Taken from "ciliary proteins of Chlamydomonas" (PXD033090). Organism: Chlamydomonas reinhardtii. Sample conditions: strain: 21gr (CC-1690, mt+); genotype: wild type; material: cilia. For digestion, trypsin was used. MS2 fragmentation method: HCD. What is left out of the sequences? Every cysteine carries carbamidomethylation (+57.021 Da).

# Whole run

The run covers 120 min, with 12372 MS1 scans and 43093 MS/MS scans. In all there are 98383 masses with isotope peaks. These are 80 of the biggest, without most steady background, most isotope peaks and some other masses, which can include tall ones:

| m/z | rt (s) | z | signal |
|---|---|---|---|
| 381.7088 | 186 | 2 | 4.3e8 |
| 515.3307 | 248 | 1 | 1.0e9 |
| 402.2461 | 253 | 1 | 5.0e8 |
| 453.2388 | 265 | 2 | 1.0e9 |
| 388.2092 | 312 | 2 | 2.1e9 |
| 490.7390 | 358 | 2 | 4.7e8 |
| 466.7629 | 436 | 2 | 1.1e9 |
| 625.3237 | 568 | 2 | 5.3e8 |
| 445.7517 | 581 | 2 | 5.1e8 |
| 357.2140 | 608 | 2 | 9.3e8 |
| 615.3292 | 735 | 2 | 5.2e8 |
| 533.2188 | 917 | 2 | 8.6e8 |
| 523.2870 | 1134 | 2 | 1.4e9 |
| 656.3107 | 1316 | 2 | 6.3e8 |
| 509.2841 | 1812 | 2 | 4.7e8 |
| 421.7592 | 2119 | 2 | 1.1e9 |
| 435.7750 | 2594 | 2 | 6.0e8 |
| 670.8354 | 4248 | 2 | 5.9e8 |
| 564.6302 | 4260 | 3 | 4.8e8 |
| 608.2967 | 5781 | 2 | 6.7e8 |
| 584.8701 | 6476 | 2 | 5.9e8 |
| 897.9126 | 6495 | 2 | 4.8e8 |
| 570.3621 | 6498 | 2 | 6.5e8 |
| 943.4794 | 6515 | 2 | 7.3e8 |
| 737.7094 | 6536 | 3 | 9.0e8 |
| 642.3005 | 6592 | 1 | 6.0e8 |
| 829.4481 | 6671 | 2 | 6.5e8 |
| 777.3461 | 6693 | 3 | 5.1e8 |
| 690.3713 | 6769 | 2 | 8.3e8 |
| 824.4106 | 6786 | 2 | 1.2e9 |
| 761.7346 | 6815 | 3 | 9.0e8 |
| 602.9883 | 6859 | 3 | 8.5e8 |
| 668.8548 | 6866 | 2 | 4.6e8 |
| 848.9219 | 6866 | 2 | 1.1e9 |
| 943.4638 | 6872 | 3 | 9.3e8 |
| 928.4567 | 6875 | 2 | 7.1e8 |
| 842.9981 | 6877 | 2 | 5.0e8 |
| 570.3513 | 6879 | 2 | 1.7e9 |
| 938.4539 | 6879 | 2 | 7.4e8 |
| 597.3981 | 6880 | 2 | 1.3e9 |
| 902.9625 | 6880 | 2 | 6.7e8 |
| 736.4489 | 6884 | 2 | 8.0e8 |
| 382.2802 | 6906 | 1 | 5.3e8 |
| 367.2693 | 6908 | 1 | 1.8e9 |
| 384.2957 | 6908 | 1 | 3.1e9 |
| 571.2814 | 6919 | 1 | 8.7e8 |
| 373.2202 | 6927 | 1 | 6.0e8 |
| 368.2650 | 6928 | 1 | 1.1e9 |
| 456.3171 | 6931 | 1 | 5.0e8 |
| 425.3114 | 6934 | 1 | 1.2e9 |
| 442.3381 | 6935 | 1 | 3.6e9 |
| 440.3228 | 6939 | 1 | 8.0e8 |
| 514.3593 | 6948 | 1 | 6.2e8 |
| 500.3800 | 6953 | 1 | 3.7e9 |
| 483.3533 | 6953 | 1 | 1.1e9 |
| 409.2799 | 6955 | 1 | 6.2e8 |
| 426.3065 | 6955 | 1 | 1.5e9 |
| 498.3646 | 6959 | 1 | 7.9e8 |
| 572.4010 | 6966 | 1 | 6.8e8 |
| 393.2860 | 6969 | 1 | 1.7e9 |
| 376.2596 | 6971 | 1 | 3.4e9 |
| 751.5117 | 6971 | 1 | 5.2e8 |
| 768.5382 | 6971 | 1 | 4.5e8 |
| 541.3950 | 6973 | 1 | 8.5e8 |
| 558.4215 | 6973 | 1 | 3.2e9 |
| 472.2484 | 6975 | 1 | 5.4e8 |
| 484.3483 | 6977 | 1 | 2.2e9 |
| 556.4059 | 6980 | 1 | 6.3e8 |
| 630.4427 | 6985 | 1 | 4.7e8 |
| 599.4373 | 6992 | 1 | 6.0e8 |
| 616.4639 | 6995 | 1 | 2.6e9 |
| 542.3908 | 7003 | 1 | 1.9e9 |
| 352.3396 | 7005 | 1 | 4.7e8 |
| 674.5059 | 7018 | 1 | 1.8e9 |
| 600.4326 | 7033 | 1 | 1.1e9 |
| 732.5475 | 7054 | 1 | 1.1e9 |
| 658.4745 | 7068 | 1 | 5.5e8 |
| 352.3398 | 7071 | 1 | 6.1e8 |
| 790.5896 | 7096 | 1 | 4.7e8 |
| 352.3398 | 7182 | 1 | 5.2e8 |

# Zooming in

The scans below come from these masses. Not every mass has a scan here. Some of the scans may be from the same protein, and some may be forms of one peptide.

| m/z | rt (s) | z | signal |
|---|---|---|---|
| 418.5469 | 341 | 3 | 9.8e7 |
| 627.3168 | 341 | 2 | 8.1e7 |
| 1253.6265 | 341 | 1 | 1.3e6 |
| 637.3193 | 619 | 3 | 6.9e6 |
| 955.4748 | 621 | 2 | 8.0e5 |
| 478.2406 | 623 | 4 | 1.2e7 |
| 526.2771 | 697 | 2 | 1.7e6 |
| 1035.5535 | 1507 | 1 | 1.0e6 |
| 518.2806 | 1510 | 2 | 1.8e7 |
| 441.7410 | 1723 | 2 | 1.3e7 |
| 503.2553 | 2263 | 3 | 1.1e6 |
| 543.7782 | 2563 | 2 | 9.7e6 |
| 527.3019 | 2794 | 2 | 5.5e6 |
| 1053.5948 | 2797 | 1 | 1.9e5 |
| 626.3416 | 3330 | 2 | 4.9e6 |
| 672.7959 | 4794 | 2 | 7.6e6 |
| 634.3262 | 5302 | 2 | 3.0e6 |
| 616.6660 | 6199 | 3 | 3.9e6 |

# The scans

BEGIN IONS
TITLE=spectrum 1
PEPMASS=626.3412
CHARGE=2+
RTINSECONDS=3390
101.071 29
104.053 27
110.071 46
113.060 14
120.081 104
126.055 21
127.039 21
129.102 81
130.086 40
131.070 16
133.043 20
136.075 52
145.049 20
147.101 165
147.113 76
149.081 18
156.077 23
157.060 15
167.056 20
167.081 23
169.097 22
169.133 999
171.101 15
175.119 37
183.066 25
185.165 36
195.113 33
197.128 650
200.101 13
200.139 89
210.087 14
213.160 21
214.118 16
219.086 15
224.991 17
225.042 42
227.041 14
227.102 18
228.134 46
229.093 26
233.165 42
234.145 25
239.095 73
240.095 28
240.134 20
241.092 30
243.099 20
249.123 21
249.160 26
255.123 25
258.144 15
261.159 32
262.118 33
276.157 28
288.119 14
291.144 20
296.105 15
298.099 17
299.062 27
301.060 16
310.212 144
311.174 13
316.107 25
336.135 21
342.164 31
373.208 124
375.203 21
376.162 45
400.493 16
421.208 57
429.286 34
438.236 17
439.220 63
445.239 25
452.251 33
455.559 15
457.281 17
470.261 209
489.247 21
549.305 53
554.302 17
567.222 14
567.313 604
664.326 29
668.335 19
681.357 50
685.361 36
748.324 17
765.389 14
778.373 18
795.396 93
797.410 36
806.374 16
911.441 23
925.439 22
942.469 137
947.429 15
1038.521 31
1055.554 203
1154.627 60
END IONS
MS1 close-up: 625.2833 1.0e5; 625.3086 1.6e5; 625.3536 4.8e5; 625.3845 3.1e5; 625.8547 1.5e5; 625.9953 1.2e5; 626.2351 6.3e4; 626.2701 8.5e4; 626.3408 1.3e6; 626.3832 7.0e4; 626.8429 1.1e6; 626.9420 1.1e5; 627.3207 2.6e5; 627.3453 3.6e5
Suggested sequence: PVLFNNPPPEK 99%
Explained peaks: {"147.11": "y1", "276.16": "y2", "373.21": "y3", "470.26": "y4", "567.31": "y5", "681.36": "y6", "795.40": "y7", "942.47": "y8", "1055.55": "y9", "1154.63": "y10", "197.13": "b2", "310.21": "b3", "457.28": "b4", "685.36": "b6", "129.10": "y1-H2O", "130.09": "y1-NH3", "258.14": "y2-H2O", "452.25": "y4-H2O", "549.31": "y5-H2O", "664.33": "y6-NH3", "778.37": "y7-NH3", "925.44": "y8-NH3", "1038.52": "y9-NH3", "554.30": "b5-NH3", "668.34": "b6-NH3", "765.39": "b7-NH3", "169.13": "a2", "429.29": "a4", "185.17": "int(VL-CO)", "195.11": "int(PP)", "213.16": "int(VL)", "227.10": "int(PE)", "229.09": "int(NN)", "233.17": "int(LF-CO)", "261.16": "int(LF)", "262.12": "int(FN)", "375.20": "int(LFN)", "376.16": "int(FNN)", "421.21": "int(PPPE)", "489.25": "int(LFNN)", "120.08": "immonium F"}

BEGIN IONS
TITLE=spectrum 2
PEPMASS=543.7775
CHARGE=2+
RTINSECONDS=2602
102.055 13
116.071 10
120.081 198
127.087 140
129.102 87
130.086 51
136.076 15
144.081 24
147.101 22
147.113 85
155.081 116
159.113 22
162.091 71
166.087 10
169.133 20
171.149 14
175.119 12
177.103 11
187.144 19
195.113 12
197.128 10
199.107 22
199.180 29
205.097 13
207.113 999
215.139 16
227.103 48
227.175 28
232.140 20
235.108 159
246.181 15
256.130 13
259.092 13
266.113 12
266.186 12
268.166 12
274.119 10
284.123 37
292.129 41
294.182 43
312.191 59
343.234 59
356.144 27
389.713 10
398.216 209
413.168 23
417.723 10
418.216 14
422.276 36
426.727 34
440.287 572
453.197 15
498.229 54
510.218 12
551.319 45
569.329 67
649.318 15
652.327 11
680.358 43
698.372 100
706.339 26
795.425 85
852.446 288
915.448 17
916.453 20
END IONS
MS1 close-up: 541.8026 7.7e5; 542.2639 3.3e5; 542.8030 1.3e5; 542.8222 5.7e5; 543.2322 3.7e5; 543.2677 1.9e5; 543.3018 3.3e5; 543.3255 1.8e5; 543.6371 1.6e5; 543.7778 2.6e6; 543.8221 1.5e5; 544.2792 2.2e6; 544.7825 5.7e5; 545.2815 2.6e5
Suggested sequence: SFGPEEPPVK 99%
Explained peaks: {"147.11": "y1", "246.18": "y2", "343.23": "y3", "440.29": "y4", "569.33": "y5", "698.37": "y6", "795.43": "y7", "398.22": "y7^2", "852.45": "y8", "426.73": "y8^2", "235.11": "b2", "292.13": "b3", "129.10": "y1-H2O", "130.09": "y1-NH3", "422.28": "y4-H2O", "551.32": "y5-H2O", "680.36": "y6-H2O", "417.72": "y8-H2O^2", "418.22": "y8-NH3^2", "274.12": "b3-H2O", "207.11": "a2", "127.09": "int(GP-CO)", "155.08": "int(GP)", "169.13": "int(PV-CO)", "177.10": "int(FG-CO)", "195.11": "int(PP)", "197.13": "int(PV)", "199.11": "int(PE-CO)", "205.10": "int(FG)", "227.10": "int(PE)", "259.09": "int(EE)", "266.11": "int(GPE-H2O)", "284.12": "int(GPE)", "294.18": "int(PPV)", "356.14": "int(PEE)", "413.17": "int(GPEE)", "453.20": "int(PEEP)", "649.32": "int(PEEPPV)", "102.06": "immonium E", "120.08": "immonium F"}

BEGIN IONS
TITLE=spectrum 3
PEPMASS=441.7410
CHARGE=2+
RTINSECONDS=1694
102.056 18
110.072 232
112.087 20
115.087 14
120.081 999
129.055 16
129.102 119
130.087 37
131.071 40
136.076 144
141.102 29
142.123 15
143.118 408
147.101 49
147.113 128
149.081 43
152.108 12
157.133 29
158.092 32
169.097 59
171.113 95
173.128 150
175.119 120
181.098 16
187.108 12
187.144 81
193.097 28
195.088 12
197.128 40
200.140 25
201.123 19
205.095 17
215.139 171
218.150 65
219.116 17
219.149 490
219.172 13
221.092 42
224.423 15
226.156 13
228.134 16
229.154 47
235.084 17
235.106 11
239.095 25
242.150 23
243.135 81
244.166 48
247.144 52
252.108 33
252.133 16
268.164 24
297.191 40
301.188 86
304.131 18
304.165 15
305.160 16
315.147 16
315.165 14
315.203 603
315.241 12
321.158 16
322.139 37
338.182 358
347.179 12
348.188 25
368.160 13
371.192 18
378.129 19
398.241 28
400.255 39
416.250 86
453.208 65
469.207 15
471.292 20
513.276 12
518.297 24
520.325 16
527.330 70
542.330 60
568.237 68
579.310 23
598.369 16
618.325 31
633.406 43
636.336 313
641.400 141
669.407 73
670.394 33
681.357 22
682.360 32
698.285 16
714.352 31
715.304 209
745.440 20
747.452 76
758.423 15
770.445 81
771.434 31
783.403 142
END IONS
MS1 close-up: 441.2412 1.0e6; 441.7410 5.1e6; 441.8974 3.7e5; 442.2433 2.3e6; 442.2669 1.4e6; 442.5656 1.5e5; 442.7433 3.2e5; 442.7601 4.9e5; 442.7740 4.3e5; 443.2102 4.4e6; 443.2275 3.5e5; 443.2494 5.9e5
Suggested sequence: VFGYTPAK 99%
Explained peaks: {"147.11": "y1", "218.15": "y2", "315.20": "y3", "416.25": "y4", "579.31": "y5", "636.34": "y6", "783.40": "y7", "247.14": "b2", "304.17": "b3", "129.10": "y1-H2O", "130.09": "y1-NH3", "200.14": "y2-H2O", "201.12": "y2-NH3", "297.19": "y3-H2O", "398.24": "y4-H2O", "618.33": "y6-H2O", "219.15": "a2", "141.10": "int(PA-CO)", "169.10": "int(PA)", "193.10": "int(GY-CO)", "205.10": "int(FG)", "221.09": "int(GY)", "304.13": "int(GYT-H2O)", "322.14": "int(GYT)", "368.16": "int(FGY)", "469.21": "int(FGYT)", "120.08": "immonium F", "136.08": "immonium Y"}

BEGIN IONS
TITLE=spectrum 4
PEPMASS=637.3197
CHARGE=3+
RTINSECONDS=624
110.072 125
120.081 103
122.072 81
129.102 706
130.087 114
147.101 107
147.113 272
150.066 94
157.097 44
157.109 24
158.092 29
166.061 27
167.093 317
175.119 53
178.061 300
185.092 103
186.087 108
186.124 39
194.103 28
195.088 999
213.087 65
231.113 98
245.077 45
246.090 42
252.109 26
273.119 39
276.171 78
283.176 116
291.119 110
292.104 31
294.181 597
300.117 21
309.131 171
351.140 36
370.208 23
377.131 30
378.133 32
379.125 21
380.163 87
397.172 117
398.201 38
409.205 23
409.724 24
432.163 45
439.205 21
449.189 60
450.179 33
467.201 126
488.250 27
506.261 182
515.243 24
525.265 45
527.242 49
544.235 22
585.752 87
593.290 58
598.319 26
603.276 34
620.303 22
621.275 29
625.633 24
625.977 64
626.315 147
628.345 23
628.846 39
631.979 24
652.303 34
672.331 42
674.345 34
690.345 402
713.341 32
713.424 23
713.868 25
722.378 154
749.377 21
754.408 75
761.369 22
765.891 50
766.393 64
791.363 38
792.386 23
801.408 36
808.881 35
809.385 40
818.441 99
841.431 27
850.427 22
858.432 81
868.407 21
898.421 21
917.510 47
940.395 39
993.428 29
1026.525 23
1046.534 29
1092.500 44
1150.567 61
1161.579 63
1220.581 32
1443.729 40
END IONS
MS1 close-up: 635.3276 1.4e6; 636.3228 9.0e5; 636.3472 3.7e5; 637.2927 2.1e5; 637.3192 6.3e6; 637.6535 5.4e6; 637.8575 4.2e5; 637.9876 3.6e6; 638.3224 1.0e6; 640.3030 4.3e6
Suggested sequence: GHNASPGKDEVKPSPDFK 99%
Explained peaks: {"147.11": "y1", "294.18": "y2", "409.21": "y3", "506.26": "y4", "593.29": "y5", "690.35": "y6", "818.44": "y7", "409.72": "y7^2", "917.51": "y8", "1161.58": "y10", "1443.73": "y13", "722.38": "y13^2", "765.89": "y14^2", "801.41": "y15^2", "858.43": "y16^2", "195.09": "b2", "309.13": "b3", "380.16": "b4", "467.20": "b5", "621.28": "b7", "749.38": "b8", "993.43": "b10", "1092.50": "b11", "808.88": "b16^2", "129.10": "y1-H2O", "130.09": "y1-NH3", "276.17": "y2-H2O", "488.25": "y4-H2O", "672.33": "y6-H2O", "713.87": "y13-NH3^2", "291.12": "b3-H2O", "292.10": "b3-NH3", "449.19": "b5-H2O", "450.18": "b5-NH3", "167.09": "a2", "439.21": "a5", "157.10": "int(SP-CO)", "158.09": "int(NA-CO)", "185.09": "int(SP)", "186.09": "int(NA)", "186.12": "int(GK)", "213.09": "int(PD)", "245.08": "int(DE)", "252.11": "int(HN)", "273.12": "int(NAS)", "283.18": "int(PGK)", "300.12": "int(SPD)", "370.21": "int(SPGK)", "397.17": "int(PSPD)", "398.20": "int(PGKD)", "527.24": "int(PGKDE)", "626.32": "int(PGKDEV)", "110.07": "immonium H", "120.08": "immonium F", "766.39": "y14^2+i", "809.39": "b16^2+i"}

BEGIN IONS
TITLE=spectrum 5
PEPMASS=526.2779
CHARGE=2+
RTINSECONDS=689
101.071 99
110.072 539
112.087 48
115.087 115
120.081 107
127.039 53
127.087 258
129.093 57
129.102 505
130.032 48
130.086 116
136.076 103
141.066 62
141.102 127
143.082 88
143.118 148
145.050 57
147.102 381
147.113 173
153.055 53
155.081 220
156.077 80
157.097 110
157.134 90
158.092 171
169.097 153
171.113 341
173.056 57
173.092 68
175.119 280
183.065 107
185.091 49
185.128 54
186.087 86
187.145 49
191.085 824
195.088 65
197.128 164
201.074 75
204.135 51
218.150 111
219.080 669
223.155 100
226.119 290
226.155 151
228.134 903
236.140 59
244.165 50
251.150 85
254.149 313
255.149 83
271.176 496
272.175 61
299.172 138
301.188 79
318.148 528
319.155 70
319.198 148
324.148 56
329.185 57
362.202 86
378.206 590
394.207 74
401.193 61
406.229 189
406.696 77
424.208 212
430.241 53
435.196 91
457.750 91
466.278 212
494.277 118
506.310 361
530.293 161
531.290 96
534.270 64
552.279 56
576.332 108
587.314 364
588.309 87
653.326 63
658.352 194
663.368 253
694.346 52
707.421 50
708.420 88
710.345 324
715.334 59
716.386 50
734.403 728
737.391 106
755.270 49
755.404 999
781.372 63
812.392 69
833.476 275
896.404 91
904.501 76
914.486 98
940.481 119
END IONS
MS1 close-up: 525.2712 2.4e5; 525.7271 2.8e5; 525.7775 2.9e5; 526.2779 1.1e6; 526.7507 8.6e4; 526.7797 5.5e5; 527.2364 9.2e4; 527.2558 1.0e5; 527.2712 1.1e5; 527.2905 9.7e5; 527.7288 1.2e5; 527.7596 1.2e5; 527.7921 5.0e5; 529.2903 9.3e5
Suggested sequence: M(+15.99)AVASGLSTAK 99%
Explained peaks: {"147.11": "y1", "218.15": "y2", "319.20": "y3", "406.23": "y4", "576.33": "y6", "663.37": "y7", "734.40": "y8", "833.48": "y9", "904.50": "y10", "219.08": "b2", "318.15": "b3", "129.10": "y1-H2O", "130.09": "y1-NH3", "301.19": "y3-H2O", "155.08": "b2-CH4SO", "254.15": "b3-CH4SO", "191.09": "a2", "494.28": "parent-CH4SO^2", "329.19": "int(AVAS)"}

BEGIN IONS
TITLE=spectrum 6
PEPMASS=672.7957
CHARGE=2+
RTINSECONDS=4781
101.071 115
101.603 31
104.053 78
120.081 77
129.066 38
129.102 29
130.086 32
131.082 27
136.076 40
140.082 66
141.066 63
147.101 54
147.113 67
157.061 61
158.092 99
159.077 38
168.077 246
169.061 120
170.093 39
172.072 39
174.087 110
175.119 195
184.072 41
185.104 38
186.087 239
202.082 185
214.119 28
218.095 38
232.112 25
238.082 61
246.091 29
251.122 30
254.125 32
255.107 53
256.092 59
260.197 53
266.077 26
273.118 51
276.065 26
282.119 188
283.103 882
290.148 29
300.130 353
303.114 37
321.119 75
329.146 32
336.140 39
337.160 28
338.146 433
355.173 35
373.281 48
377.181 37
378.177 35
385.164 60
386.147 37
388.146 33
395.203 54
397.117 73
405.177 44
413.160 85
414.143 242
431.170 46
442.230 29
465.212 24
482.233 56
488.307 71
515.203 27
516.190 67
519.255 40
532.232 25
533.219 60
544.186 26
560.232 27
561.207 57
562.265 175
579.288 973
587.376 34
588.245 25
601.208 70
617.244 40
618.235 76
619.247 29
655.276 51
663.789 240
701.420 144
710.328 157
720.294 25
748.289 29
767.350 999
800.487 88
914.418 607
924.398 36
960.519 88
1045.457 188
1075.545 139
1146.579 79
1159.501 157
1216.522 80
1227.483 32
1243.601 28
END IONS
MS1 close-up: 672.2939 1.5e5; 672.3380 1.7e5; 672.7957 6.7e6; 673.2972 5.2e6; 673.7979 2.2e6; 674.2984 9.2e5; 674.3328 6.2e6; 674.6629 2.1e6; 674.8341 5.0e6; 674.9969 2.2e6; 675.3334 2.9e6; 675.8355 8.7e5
Suggested sequence: QGNMFGMPSGYR 99%
Explained peaks: {"175.12": "y1", "395.20": "y3", "482.23": "y4", "579.29": "y5", "710.33": "y6", "767.35": "y7", "914.42": "y8", "1045.46": "y9", "1159.50": "y10", "1216.52": "y11", "186.09": "b2", "300.13": "b3", "431.17": "b4", "378.18": "y3-NH3", "465.21": "y4-NH3", "562.27": "y5-NH3", "168.08": "b2-H2O", "169.06": "b2-NH3", "282.12": "b3-H2O", "283.10": "b3-NH3", "413.16": "b4-H2O", "414.14": "b4-NH3", "560.23": "b5-H2O", "561.21": "b5-NH3", "617.24": "b6-H2O", "618.24": "b6-NH3", "748.29": "b7-H2O", "101.07": "a1", "158.09": "a2", "663.79": "parent-H2O^2", "172.07": "int(GN)", "218.10": "int(NM-CO)", "246.09": "int(NM)", "303.11": "int(GNM)", "336.14": "int(MFG)", "405.18": "int(PSGY)", "104.05": "immonium M", "120.08": "immonium F", "136.08": "immonium Y"}

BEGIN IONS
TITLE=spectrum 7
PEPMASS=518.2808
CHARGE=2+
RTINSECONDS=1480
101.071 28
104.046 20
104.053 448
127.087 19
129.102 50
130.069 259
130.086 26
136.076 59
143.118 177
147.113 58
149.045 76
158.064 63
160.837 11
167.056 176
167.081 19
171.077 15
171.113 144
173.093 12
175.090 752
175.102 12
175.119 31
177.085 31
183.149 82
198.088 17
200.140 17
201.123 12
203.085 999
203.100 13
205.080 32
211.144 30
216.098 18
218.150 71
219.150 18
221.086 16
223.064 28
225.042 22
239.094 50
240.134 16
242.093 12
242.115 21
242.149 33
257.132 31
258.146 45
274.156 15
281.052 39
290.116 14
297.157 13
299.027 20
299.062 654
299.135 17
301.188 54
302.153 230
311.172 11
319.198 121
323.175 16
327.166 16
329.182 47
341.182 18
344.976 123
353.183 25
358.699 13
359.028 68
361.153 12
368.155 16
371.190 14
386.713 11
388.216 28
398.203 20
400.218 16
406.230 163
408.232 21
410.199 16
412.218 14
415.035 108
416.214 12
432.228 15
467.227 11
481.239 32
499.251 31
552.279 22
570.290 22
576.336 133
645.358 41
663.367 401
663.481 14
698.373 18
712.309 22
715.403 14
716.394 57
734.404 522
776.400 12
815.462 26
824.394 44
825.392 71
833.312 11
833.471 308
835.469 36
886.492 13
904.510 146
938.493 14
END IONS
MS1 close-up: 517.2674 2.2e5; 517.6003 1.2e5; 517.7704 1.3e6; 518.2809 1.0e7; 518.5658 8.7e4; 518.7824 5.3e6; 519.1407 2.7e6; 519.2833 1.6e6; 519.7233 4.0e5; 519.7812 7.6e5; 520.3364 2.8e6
Against scan 5, the neutral mass is about 15.99 Da lighter. Recurring here: that scan's y2, y3, y4, y6, y7, y8, y9 and y10. Shifted by that mass: scan 5's b2 to 203.09, b3 to 302.15.
Suggested sequence: MAVASGLSTAK 99%
Explained peaks: {"147.11": "y1", "218.15": "y2", "319.20": "y3", "406.23": "y4", "576.34": "y6", "663.37": "y7", "734.40": "y8", "833.47": "y9", "904.51": "y10", "203.09": "b2", "302.15": "b3", "129.10": "y1-H2O", "130.09": "y1-NH3", "200.14": "y2-H2O", "201.12": "y2-NH3", "301.19": "y3-H2O", "388.22": "y4-H2O", "645.36": "y7-H2O", "716.39": "y8-H2O", "358.70": "y8-H2O^2", "815.46": "y9-H2O", "408.23": "y9-H2O^2", "886.49": "y10-H2O", "175.09": "a2", "274.16": "a3", "143.12": "int(AV-CO)", "171.11": "int(AV)", "173.09": "int(TA)", "198.09": "int(ASG-H2O)", "216.10": "int(ASG)", "240.13": "int(VAS-H2O)", "242.15": "int(AVA)", "258.15": "int(VAS)", "329.18": "int(AVAS)", "104.05": "immonium M"}

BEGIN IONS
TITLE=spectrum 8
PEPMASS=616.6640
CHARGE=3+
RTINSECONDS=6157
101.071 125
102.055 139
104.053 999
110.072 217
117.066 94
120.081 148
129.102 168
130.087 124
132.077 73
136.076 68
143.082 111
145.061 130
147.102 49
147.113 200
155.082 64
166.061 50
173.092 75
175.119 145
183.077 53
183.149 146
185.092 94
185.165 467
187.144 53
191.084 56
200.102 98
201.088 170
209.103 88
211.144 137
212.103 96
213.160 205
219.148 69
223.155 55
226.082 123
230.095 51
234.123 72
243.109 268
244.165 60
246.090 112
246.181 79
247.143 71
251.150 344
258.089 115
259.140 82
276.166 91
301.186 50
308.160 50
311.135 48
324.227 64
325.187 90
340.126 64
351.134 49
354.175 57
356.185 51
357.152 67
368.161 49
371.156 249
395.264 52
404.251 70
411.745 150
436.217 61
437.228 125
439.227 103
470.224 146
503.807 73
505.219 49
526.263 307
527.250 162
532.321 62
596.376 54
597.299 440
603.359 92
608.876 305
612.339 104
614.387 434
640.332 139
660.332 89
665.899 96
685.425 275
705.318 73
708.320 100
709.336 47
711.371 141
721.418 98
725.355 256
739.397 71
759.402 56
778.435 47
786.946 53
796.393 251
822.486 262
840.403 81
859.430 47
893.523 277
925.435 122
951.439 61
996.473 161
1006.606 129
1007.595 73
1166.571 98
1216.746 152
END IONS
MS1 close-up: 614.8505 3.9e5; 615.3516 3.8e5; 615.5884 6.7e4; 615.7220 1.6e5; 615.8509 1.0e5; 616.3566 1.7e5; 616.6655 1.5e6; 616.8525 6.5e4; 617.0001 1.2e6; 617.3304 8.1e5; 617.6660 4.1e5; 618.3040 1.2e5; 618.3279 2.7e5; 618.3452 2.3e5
Suggested sequence: GSMNQNPLLAHAPLGTVK 99%
Explained peaks: {"147.11": "y1", "246.18": "y2", "404.25": "y4", "614.39": "y6", "685.43": "y7", "822.49": "y8", "411.75": "y8^2", "893.52": "y9", "1006.61": "y10", "503.81": "y10^2", "1216.75": "y12", "608.88": "y12^2", "665.90": "y13^2", "786.95": "y15^2", "145.06": "b2", "129.10": "y1-H2O", "130.09": "y1-NH3", "596.38": "y6-H2O", "721.42": "y14-NH3^2", "778.44": "y15-NH3^2", "258.09": "b3-H2O", "117.07": "a2", "324.23": "int(PLL)", "325.19": "int(NPL)", "357.15": "int(NQN)", "395.26": "int(PLLA)", "532.32": "int(PLLAH)", "603.36": "int(PLLAHA)", "101.07": "immonium Q", "104.05": "immonium M", "110.07": "immonium H"}

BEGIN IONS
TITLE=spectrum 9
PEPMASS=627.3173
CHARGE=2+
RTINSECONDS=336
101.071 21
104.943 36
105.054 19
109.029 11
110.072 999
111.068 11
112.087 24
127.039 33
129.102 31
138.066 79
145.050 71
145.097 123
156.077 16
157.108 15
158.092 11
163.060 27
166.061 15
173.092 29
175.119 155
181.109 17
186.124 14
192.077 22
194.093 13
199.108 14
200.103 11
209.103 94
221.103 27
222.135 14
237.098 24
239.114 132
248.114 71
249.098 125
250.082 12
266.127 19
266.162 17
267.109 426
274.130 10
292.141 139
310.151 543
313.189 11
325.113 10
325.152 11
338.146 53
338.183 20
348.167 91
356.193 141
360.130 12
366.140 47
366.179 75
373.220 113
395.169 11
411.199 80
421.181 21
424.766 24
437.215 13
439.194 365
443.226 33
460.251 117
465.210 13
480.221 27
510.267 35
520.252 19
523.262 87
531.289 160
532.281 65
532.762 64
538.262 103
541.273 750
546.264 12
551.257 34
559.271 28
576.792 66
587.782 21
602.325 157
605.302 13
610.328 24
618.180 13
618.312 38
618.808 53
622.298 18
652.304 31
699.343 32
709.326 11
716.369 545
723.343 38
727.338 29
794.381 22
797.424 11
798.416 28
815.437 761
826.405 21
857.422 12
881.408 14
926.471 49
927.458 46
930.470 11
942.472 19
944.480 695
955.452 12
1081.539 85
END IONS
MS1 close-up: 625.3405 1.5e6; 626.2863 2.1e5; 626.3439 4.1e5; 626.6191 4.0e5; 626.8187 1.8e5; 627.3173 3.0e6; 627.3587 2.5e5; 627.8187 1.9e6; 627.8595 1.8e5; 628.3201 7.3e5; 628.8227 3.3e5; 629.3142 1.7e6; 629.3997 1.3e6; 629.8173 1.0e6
Suggested sequence: TAHEVNAASPTR 99%
Explained peaks: {"175.12": "y1", "373.22": "y3", "460.25": "y4", "531.29": "y5", "602.33": "y6", "716.37": "y7", "815.44": "y8", "944.48": "y9", "1081.54": "y10", "541.27": "y10^2", "576.79": "y11^2", "173.09": "b2", "310.15": "b3", "439.19": "b4", "538.26": "b5", "652.30": "b6", "723.34": "b7", "794.38": "b8", "881.41": "b9", "157.11": "y1-H2O", "158.09": "y1-NH3", "356.19": "y3-NH3", "443.23": "y4-NH3", "699.34": "y7-NH3", "797.42": "y8-H2O", "798.42": "y8-NH3", "926.47": "y9-H2O", "927.46": "y9-NH3", "532.76": "y10-NH3^2", "292.14": "b3-H2O", "421.18": "b4-H2O", "520.25": "b5-H2O", "145.10": "a2", "411.20": "a4", "510.27": "a5", "618.31": "parent-H2O^2", "618.81": "parent-NH3^2", "181.11": "int(AH-CO)", "199.11": "int(PT)", "209.10": "int(AH)", "239.11": "int(HE-CO)", "249.10": "int(HE-H2O)", "267.11": "int(HE)", "338.15": "int(AHE)", "348.17": "int(HEV-H2O)", "366.18": "int(HEV)", "437.22": "int(AHEV)", "480.22": "int(HEVN)", "110.07": "immonium H", "112.09": "immonium R-NH3"}

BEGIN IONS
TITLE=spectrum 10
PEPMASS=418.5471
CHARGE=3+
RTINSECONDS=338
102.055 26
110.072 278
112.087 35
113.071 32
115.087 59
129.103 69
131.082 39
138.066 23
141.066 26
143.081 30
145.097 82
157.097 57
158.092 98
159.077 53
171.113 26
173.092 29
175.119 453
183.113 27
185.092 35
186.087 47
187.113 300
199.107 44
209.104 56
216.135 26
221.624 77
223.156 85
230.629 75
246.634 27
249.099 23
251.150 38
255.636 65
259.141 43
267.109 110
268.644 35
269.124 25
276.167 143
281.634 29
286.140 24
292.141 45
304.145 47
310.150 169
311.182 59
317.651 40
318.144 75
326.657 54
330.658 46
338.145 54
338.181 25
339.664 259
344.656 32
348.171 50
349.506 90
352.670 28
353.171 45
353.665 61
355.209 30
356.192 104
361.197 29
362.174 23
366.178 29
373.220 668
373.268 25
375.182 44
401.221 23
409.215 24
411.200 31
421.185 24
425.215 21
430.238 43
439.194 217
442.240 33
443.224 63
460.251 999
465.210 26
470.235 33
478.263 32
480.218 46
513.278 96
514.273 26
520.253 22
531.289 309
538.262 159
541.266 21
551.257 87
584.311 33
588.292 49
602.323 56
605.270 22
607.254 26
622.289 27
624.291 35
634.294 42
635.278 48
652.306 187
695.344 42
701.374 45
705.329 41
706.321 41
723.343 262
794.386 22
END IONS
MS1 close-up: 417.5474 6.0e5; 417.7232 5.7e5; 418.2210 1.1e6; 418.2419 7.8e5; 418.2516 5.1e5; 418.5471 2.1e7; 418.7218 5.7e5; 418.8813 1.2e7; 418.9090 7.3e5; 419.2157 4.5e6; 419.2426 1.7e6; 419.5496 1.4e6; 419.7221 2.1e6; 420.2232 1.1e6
The same neutral mass as scan 9, at another charge and at about the same time. The peaks in common include that scan's b6, b7, b8, y1, y3, y4, y5 and y6.
Suggested sequence: TAHEVNAASPTR 99%
Explained peaks: {"175.12": "y1", "276.17": "y2", "373.22": "y3", "187.11": "y3^2", "460.25": "y4", "230.63": "y4^2", "531.29": "y5", "602.32": "y6", "173.09": "b2", "310.15": "b3", "439.19": "b4", "538.26": "b5", "652.31": "b6", "326.66": "b6^2", "723.34": "b7", "362.17": "b7^2", "794.39": "b8", "158.09": "y1-NH3", "259.14": "y2-NH3", "355.21": "y3-H2O", "356.19": "y3-NH3", "442.24": "y4-H2O", "443.22": "y4-NH3", "221.62": "y4-H2O^2", "513.28": "y5-H2O", "584.31": "y6-H2O", "292.14": "b3-H2O", "421.19": "b4-H2O", "520.25": "b5-H2O", "634.29": "b6-H2O", "635.28": "b6-NH3", "317.65": "b6-H2O^2", "318.14": "b6-NH3^2", "705.33": "b7-H2O", "706.32": "b7-NH3", "353.17": "b7-H2O^2", "353.67": "b7-NH3^2", "145.10": "a2", "411.20": "a4", "695.34": "a7", "115.09": "int(AA-CO)", "131.08": "int(AS-CO)", "141.07": "int(AS-H2O)", "143.08": "int(AA)", "157.10": "int(SP-CO)", "159.08": "int(AS)", "171.11": "int(PT-CO)", "185.09": "int(SP)", "186.09": "int(NA)", "199.11": "int(PT)", "209.10": "int(AH)", "249.10": "int(HE-H2O)", "267.11": "int(HE)", "286.14": "int(SPT)", "338.15": "int(AHE)", "366.18": "int(HEV)", "480.22": "int(HEVN)", "102.06": "immonium E", "110.07": "immonium H", "112.09": "immonium R-NH3"}

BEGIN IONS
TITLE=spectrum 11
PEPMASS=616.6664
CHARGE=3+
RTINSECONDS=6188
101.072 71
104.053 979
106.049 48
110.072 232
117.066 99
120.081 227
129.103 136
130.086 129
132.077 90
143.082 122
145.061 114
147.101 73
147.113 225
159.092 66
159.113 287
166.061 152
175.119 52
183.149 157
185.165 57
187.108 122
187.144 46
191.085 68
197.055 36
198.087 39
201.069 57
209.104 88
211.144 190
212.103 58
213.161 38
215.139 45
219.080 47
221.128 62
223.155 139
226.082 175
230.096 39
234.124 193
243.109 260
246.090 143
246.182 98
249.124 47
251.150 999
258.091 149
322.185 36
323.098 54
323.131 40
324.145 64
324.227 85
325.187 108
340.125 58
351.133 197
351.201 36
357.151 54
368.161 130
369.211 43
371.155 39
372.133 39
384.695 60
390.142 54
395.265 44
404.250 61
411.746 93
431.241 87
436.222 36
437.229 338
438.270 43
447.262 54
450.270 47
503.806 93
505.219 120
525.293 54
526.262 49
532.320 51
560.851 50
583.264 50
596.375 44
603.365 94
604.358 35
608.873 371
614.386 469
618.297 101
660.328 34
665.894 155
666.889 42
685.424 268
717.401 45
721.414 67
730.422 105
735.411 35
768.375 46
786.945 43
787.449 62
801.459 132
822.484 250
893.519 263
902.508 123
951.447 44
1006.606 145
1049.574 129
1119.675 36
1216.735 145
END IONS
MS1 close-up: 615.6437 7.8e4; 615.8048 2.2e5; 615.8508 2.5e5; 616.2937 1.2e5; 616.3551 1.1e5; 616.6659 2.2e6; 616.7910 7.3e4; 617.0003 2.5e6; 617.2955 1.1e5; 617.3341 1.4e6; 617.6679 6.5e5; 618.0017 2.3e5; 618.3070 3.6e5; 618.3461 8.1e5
The same precursor as scan 8. Shared peaks include that scan's y8^2, y9, y10, y10^2, y12, y12^2, y13^2 and y15^2.
Suggested sequence: GSMNQNPLLAHAPLGTVK 99%
Explained peaks: {"147.11": "y1", "246.18": "y2", "404.25": "y4", "614.39": "y6", "685.42": "y7", "822.48": "y8", "411.75": "y8^2", "893.52": "y9", "447.26": "y9^2", "1006.61": "y10", "503.81": "y10^2", "1119.68": "y11", "1216.74": "y12", "608.87": "y12^2", "665.89": "y13^2", "786.95": "y15^2", "145.06": "b2", "390.14": "b4", "129.10": "y1-H2O", "130.09": "y1-NH3", "596.38": "y6-H2O", "721.41": "y14-NH3^2", "258.09": "b3-H2O", "372.13": "b4-H2O", "117.07": "a2", "322.19": "int(LAH)", "324.23": "int(PLL)", "325.19": "int(NPL)", "357.15": "int(NQN)", "369.21": "int(PLGT)", "395.27": "int(PLLA)", "438.27": "int(NPLL)", "532.32": "int(PLLAH)", "101.07": "immonium Q", "104.05": "immonium M", "110.07": "immonium H", "787.45": "y15^2+i"}

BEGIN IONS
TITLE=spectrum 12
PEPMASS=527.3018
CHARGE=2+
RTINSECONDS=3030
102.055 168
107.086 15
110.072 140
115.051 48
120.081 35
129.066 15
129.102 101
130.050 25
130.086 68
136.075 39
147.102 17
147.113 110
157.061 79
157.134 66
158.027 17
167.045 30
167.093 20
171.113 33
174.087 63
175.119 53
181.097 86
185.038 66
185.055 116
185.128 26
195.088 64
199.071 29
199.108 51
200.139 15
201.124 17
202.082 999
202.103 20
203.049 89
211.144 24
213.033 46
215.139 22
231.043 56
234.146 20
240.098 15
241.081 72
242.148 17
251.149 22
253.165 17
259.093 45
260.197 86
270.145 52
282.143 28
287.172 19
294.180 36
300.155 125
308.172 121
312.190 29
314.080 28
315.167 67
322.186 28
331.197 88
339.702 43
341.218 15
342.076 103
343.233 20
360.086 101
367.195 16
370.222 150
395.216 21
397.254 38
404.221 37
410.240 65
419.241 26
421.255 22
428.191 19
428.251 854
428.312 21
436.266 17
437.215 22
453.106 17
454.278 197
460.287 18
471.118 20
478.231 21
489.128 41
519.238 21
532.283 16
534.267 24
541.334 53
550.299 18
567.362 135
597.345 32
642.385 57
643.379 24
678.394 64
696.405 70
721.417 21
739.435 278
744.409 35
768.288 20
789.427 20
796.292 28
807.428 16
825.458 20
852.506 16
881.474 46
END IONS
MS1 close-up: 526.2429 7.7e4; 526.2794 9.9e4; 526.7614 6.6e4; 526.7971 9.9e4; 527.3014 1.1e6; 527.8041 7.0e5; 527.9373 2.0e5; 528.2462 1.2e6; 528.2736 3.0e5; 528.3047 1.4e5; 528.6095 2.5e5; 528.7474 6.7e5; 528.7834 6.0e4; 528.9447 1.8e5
Suggested sequence: SNLPTIPPSK 99%
Explained peaks: {"147.11": "y1", "234.15": "y2", "331.20": "y3", "428.25": "y4", "541.33": "y5", "642.39": "y6", "739.44": "y7", "370.22": "y7^2", "202.08": "b2", "315.17": "b3", "129.10": "y1-H2O", "130.09": "y1-NH3", "410.24": "y4-H2O", "185.06": "b2-NH3", "174.09": "a2", "287.17": "a3", "171.11": "int(PT-CO)", "181.10": "int(PT-H2O)", "199.11": "int(PT)", "211.14": "int(LP)", "215.14": "int(TI)", "282.14": "int(PPS)", "294.18": "int(LPT-H2O)", "312.19": "int(LPT)"}

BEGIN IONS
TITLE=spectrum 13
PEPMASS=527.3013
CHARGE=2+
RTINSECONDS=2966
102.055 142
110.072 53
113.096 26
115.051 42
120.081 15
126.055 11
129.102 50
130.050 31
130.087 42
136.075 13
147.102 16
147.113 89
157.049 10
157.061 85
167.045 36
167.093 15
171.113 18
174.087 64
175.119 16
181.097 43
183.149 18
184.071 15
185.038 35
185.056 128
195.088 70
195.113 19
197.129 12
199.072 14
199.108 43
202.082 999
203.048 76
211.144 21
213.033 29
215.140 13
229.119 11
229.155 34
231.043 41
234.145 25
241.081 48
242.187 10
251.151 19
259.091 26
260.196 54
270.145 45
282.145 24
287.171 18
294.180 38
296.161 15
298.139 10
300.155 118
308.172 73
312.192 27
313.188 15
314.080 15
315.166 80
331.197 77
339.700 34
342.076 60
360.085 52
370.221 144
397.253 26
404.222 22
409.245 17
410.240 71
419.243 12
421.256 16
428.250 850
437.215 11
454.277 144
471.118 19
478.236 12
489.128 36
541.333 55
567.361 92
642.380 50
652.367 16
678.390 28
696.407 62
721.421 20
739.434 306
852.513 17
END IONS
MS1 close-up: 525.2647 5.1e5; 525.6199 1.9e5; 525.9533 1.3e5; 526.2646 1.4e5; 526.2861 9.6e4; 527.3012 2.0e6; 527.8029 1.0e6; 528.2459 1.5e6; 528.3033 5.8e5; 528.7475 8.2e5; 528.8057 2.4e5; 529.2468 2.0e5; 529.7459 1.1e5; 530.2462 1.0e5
The same precursor as scan 12. Recurring here: scan 12's y1, y2, y3, y4, y5, y6, y7 and y7^2.
Suggested sequence: SNLPTIPPSK 99%
Explained peaks: {"147.11": "y1", "234.15": "y2", "331.20": "y3", "428.25": "y4", "541.33": "y5", "642.38": "y6", "739.43": "y7", "370.22": "y7^2", "852.51": "y8", "202.08": "b2", "315.17": "b3", "129.10": "y1-H2O", "130.09": "y1-NH3", "313.19": "y3-H2O", "410.24": "y4-H2O", "721.42": "y7-H2O", "184.07": "b2-H2O", "185.06": "b2-NH3", "298.14": "b3-NH3", "174.09": "a2", "287.17": "a3", "171.11": "int(PT-CO)", "181.10": "int(PT-H2O)", "183.15": "int(LP-CO)", "195.11": "int(PP)", "197.13": "int(TI-H2O)", "199.11": "int(PT)", "211.14": "int(LP)", "215.14": "int(TI)", "282.15": "int(PPS)", "294.18": "int(LPT-H2O)", "312.19": "int(LPT)", "409.25": "int(PTIP)"}

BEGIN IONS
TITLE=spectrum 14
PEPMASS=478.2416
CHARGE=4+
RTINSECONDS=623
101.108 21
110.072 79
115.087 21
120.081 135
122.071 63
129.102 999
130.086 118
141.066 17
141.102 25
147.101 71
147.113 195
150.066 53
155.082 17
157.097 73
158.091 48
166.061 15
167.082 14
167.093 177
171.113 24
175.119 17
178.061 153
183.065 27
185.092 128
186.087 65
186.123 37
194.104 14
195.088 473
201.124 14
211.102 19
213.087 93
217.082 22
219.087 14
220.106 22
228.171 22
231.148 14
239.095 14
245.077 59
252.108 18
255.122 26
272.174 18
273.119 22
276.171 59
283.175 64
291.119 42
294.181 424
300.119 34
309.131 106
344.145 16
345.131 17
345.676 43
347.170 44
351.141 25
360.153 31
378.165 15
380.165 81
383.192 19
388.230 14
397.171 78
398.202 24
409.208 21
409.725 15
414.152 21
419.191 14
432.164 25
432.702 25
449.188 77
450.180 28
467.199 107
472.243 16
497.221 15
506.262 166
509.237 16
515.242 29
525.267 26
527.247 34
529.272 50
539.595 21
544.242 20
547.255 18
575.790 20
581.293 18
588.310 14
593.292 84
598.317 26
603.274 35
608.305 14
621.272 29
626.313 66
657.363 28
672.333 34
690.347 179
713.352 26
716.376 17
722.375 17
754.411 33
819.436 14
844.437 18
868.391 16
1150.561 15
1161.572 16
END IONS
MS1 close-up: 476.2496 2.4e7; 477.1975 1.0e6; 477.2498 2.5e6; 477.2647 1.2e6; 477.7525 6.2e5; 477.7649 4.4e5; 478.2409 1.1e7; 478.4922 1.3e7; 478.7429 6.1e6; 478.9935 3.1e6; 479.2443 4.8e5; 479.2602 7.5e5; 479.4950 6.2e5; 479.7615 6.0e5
Same neutral mass as scan 4, in a different charge state and at about the same time. Shared peaks include scan 4's y2, y3, y4, y5, y6, y7^2, y10 and y13^2.
Suggested sequence: GHNASPGKDEVKPSPDFK 99%
Explained peaks: {"147.11": "y1", "294.18": "y2", "409.21": "y3", "506.26": "y4", "593.29": "y5", "690.35": "y6", "345.68": "y6^2", "409.73": "y7^2", "1161.57": "y10", "581.29": "y10^2", "722.38": "y13^2", "195.09": "b2", "309.13": "b3", "380.17": "b4", "467.20": "b5", "621.27": "b7", "432.70": "b9^2", "497.22": "b10^2", "539.60": "b16^3", "129.10": "y1-H2O", "130.09": "y1-NH3", "276.17": "y2-H2O", "672.33": "y6-H2O", "291.12": "b3-H2O", "449.19": "b5-H2O", "167.09": "a2", "155.08": "int(PG)", "157.10": "int(SP-CO)", "158.09": "int(NA-CO)", "167.08": "int(SP-H2O)", "185.09": "int(SP)", "186.09": "int(NA)", "186.12": "int(GK)", "213.09": "int(PD)", "217.08": "int(DE-CO)", "228.17": "int(VK)", "245.08": "int(DE)", "252.11": "int(HN)", "273.12": "int(NAS)", "283.18": "int(PGK)", "300.12": "int(SPD)", "344.15": "int(DEV)", "360.15": "int(PDF)", "397.17": "int(PSPD)", "398.20": "int(PGKD)", "472.24": "int(KDEV)", "527.25": "int(PGKDE)", "544.24": "int(PSPDF)", "626.31": "int(PGKDEV)", "101.11": "immonium K", "110.07": "immonium H", "120.08": "immonium F"}

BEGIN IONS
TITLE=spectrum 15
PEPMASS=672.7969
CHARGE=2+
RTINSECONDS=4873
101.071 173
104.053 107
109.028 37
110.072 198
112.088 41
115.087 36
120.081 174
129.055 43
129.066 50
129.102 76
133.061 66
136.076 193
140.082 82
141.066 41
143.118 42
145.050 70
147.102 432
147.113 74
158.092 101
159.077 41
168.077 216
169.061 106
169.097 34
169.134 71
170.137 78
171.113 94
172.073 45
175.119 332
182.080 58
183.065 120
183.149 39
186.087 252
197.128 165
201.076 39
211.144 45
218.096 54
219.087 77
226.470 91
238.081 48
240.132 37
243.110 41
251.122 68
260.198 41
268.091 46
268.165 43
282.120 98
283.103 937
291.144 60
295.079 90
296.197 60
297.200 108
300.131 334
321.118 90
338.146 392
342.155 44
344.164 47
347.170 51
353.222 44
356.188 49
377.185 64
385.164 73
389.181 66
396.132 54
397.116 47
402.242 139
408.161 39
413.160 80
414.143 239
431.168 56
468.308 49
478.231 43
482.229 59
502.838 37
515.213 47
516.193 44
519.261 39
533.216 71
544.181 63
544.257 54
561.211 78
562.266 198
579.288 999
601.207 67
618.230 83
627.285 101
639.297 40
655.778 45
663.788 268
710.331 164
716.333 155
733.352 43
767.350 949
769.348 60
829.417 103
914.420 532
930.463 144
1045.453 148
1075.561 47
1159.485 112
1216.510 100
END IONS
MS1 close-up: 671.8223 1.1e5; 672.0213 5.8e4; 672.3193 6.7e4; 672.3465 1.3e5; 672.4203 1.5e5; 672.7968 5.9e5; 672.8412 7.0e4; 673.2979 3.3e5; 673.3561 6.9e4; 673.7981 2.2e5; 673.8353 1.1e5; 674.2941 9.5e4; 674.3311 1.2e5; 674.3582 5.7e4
The same precursor as scan 6, but 2 min later. Recurring here: that scan's y4, y5, y6, y7, y8, y9, y10 and y11.
Suggested sequence: QGNMFGMPSGYR 99%
Explained peaks: {"175.12": "y1", "482.23": "y4", "579.29": "y5", "710.33": "y6", "767.35": "y7", "914.42": "y8", "1045.45": "y9", "1159.49": "y10", "1216.51": "y11", "186.09": "b2", "300.13": "b3", "431.17": "b4", "562.27": "y5-NH3", "168.08": "b2-H2O", "169.06": "b2-NH3", "282.12": "b3-H2O", "283.10": "b3-NH3", "413.16": "b4-H2O", "414.14": "b4-NH3", "561.21": "b5-NH3", "618.23": "b6-NH3", "101.07": "a1", "158.09": "a2", "663.79": "parent-H2O^2", "172.07": "int(GN)", "104.05": "immonium M", "112.09": "immonium R-NH3", "120.08": "immonium F", "136.08": "immonium Y"}

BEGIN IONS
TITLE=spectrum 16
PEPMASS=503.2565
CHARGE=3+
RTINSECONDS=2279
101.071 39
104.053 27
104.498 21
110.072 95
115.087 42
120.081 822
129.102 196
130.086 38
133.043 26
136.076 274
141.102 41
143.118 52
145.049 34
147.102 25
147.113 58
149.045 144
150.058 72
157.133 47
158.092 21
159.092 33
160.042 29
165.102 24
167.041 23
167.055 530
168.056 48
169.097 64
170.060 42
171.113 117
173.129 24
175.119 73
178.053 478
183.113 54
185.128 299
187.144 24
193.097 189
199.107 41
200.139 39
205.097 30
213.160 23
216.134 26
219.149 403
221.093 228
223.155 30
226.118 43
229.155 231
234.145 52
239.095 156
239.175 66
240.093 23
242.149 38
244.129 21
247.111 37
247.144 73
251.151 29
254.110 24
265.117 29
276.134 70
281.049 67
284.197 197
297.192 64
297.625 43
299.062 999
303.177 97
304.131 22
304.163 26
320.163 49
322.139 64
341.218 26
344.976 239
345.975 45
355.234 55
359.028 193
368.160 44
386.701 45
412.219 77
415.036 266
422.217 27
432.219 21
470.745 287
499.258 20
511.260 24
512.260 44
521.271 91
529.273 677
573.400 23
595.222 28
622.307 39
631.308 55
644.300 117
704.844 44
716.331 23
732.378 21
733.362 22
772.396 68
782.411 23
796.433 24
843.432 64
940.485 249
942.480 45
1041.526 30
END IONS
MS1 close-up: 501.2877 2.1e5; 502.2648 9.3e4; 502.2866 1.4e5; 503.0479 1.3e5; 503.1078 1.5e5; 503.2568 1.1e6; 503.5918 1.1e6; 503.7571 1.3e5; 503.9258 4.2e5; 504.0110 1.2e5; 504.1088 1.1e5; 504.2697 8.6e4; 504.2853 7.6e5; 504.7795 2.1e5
Relative to scan 3, this peptide measures about 625.28 Da heavier. The peaks in common include that scan's b2 and b3. Shifted by that mass: that scan's y1 to 772.40 (y7 here), y2 to 843.43 (y8 here), y3 to 940.49 (y9 here), y4 to 1041.53 (y10 here).
Suggested sequence: VFGYTPAKDPEGAR 99%
Explained peaks: {"175.12": "y1", "303.18": "y3", "432.22": "y4", "529.27": "y5", "644.30": "y6", "772.40": "y7", "386.70": "y7^2", "843.43": "y8", "422.22": "y8^2", "940.49": "y9", "470.75": "y9^2", "1041.53": "y10", "521.27": "y10^2", "631.31": "y12^2", "704.84": "y13^2", "247.14": "b2", "304.16": "b3", "158.09": "y1-NH3", "511.26": "y5-H2O", "512.26": "y10-H2O^2", "622.31": "y12-H2O^2", "219.15": "a2", "297.19": "int(PAK)", "304.13": "int(GYT-H2O)", "322.14": "int(GYT)", "368.16": "int(FGY)", "412.22": "int(PAKD)", "120.08": "immonium F", "136.08": "immonium Y"}

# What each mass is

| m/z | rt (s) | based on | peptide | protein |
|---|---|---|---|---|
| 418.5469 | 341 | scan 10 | TAHEVNAASPTR | CFAP77 |
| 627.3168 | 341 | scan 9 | TAHEVNAASPTR | CFAP77 |
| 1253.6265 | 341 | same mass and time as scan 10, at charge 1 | TAHEVNAASPTR | CFAP77 |
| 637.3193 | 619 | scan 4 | GHNASPGKDEVKPSPDFK | CFAP77 |
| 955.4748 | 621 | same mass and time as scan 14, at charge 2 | GHNASPGKDEVKPSPDFK | CFAP77 |
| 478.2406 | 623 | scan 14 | GHNASPGKDEVKPSPDFK | CFAP77 |
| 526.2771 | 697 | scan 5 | M(+15.99)AVASGLSTAK | CFAP77 |
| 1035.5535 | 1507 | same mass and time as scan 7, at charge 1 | MAVASGLSTAK | CFAP77 |
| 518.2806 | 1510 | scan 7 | MAVASGLSTAK | CFAP77 |
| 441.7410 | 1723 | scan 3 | VFGYTPAK | CFAP77 |
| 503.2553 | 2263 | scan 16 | VFGYTPAKDPEGAR | CFAP77 |
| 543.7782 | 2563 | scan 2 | SFGPEEPPVK | CFAP77 |
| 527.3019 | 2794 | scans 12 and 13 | SNLPTIPPSK | CFAP77 |
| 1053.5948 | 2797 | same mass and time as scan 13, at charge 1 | SNLPTIPPSK | CFAP77 |
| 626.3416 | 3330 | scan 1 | PVLFNNPPPEK | CFAP77 |
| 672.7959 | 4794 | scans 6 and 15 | QGNMFGMPSGYR | CFAP77 |
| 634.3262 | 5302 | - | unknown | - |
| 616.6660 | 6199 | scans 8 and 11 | GSMNQNPLLAHAPLGTVK | CFAP77 |

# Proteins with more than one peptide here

- Scans 1, 2, 3, 4, 5, 6, 7, 8, 9, 10, 11, 12, 13, 14, 15 and 16: 10 peptides of Cilia- and flagella-associated protein 77 (CFAP77, A8IB22). These scans cover residues 23-65, 73-90, 95-105, 121-132, 134-155 and 162-171 of its 270 residues.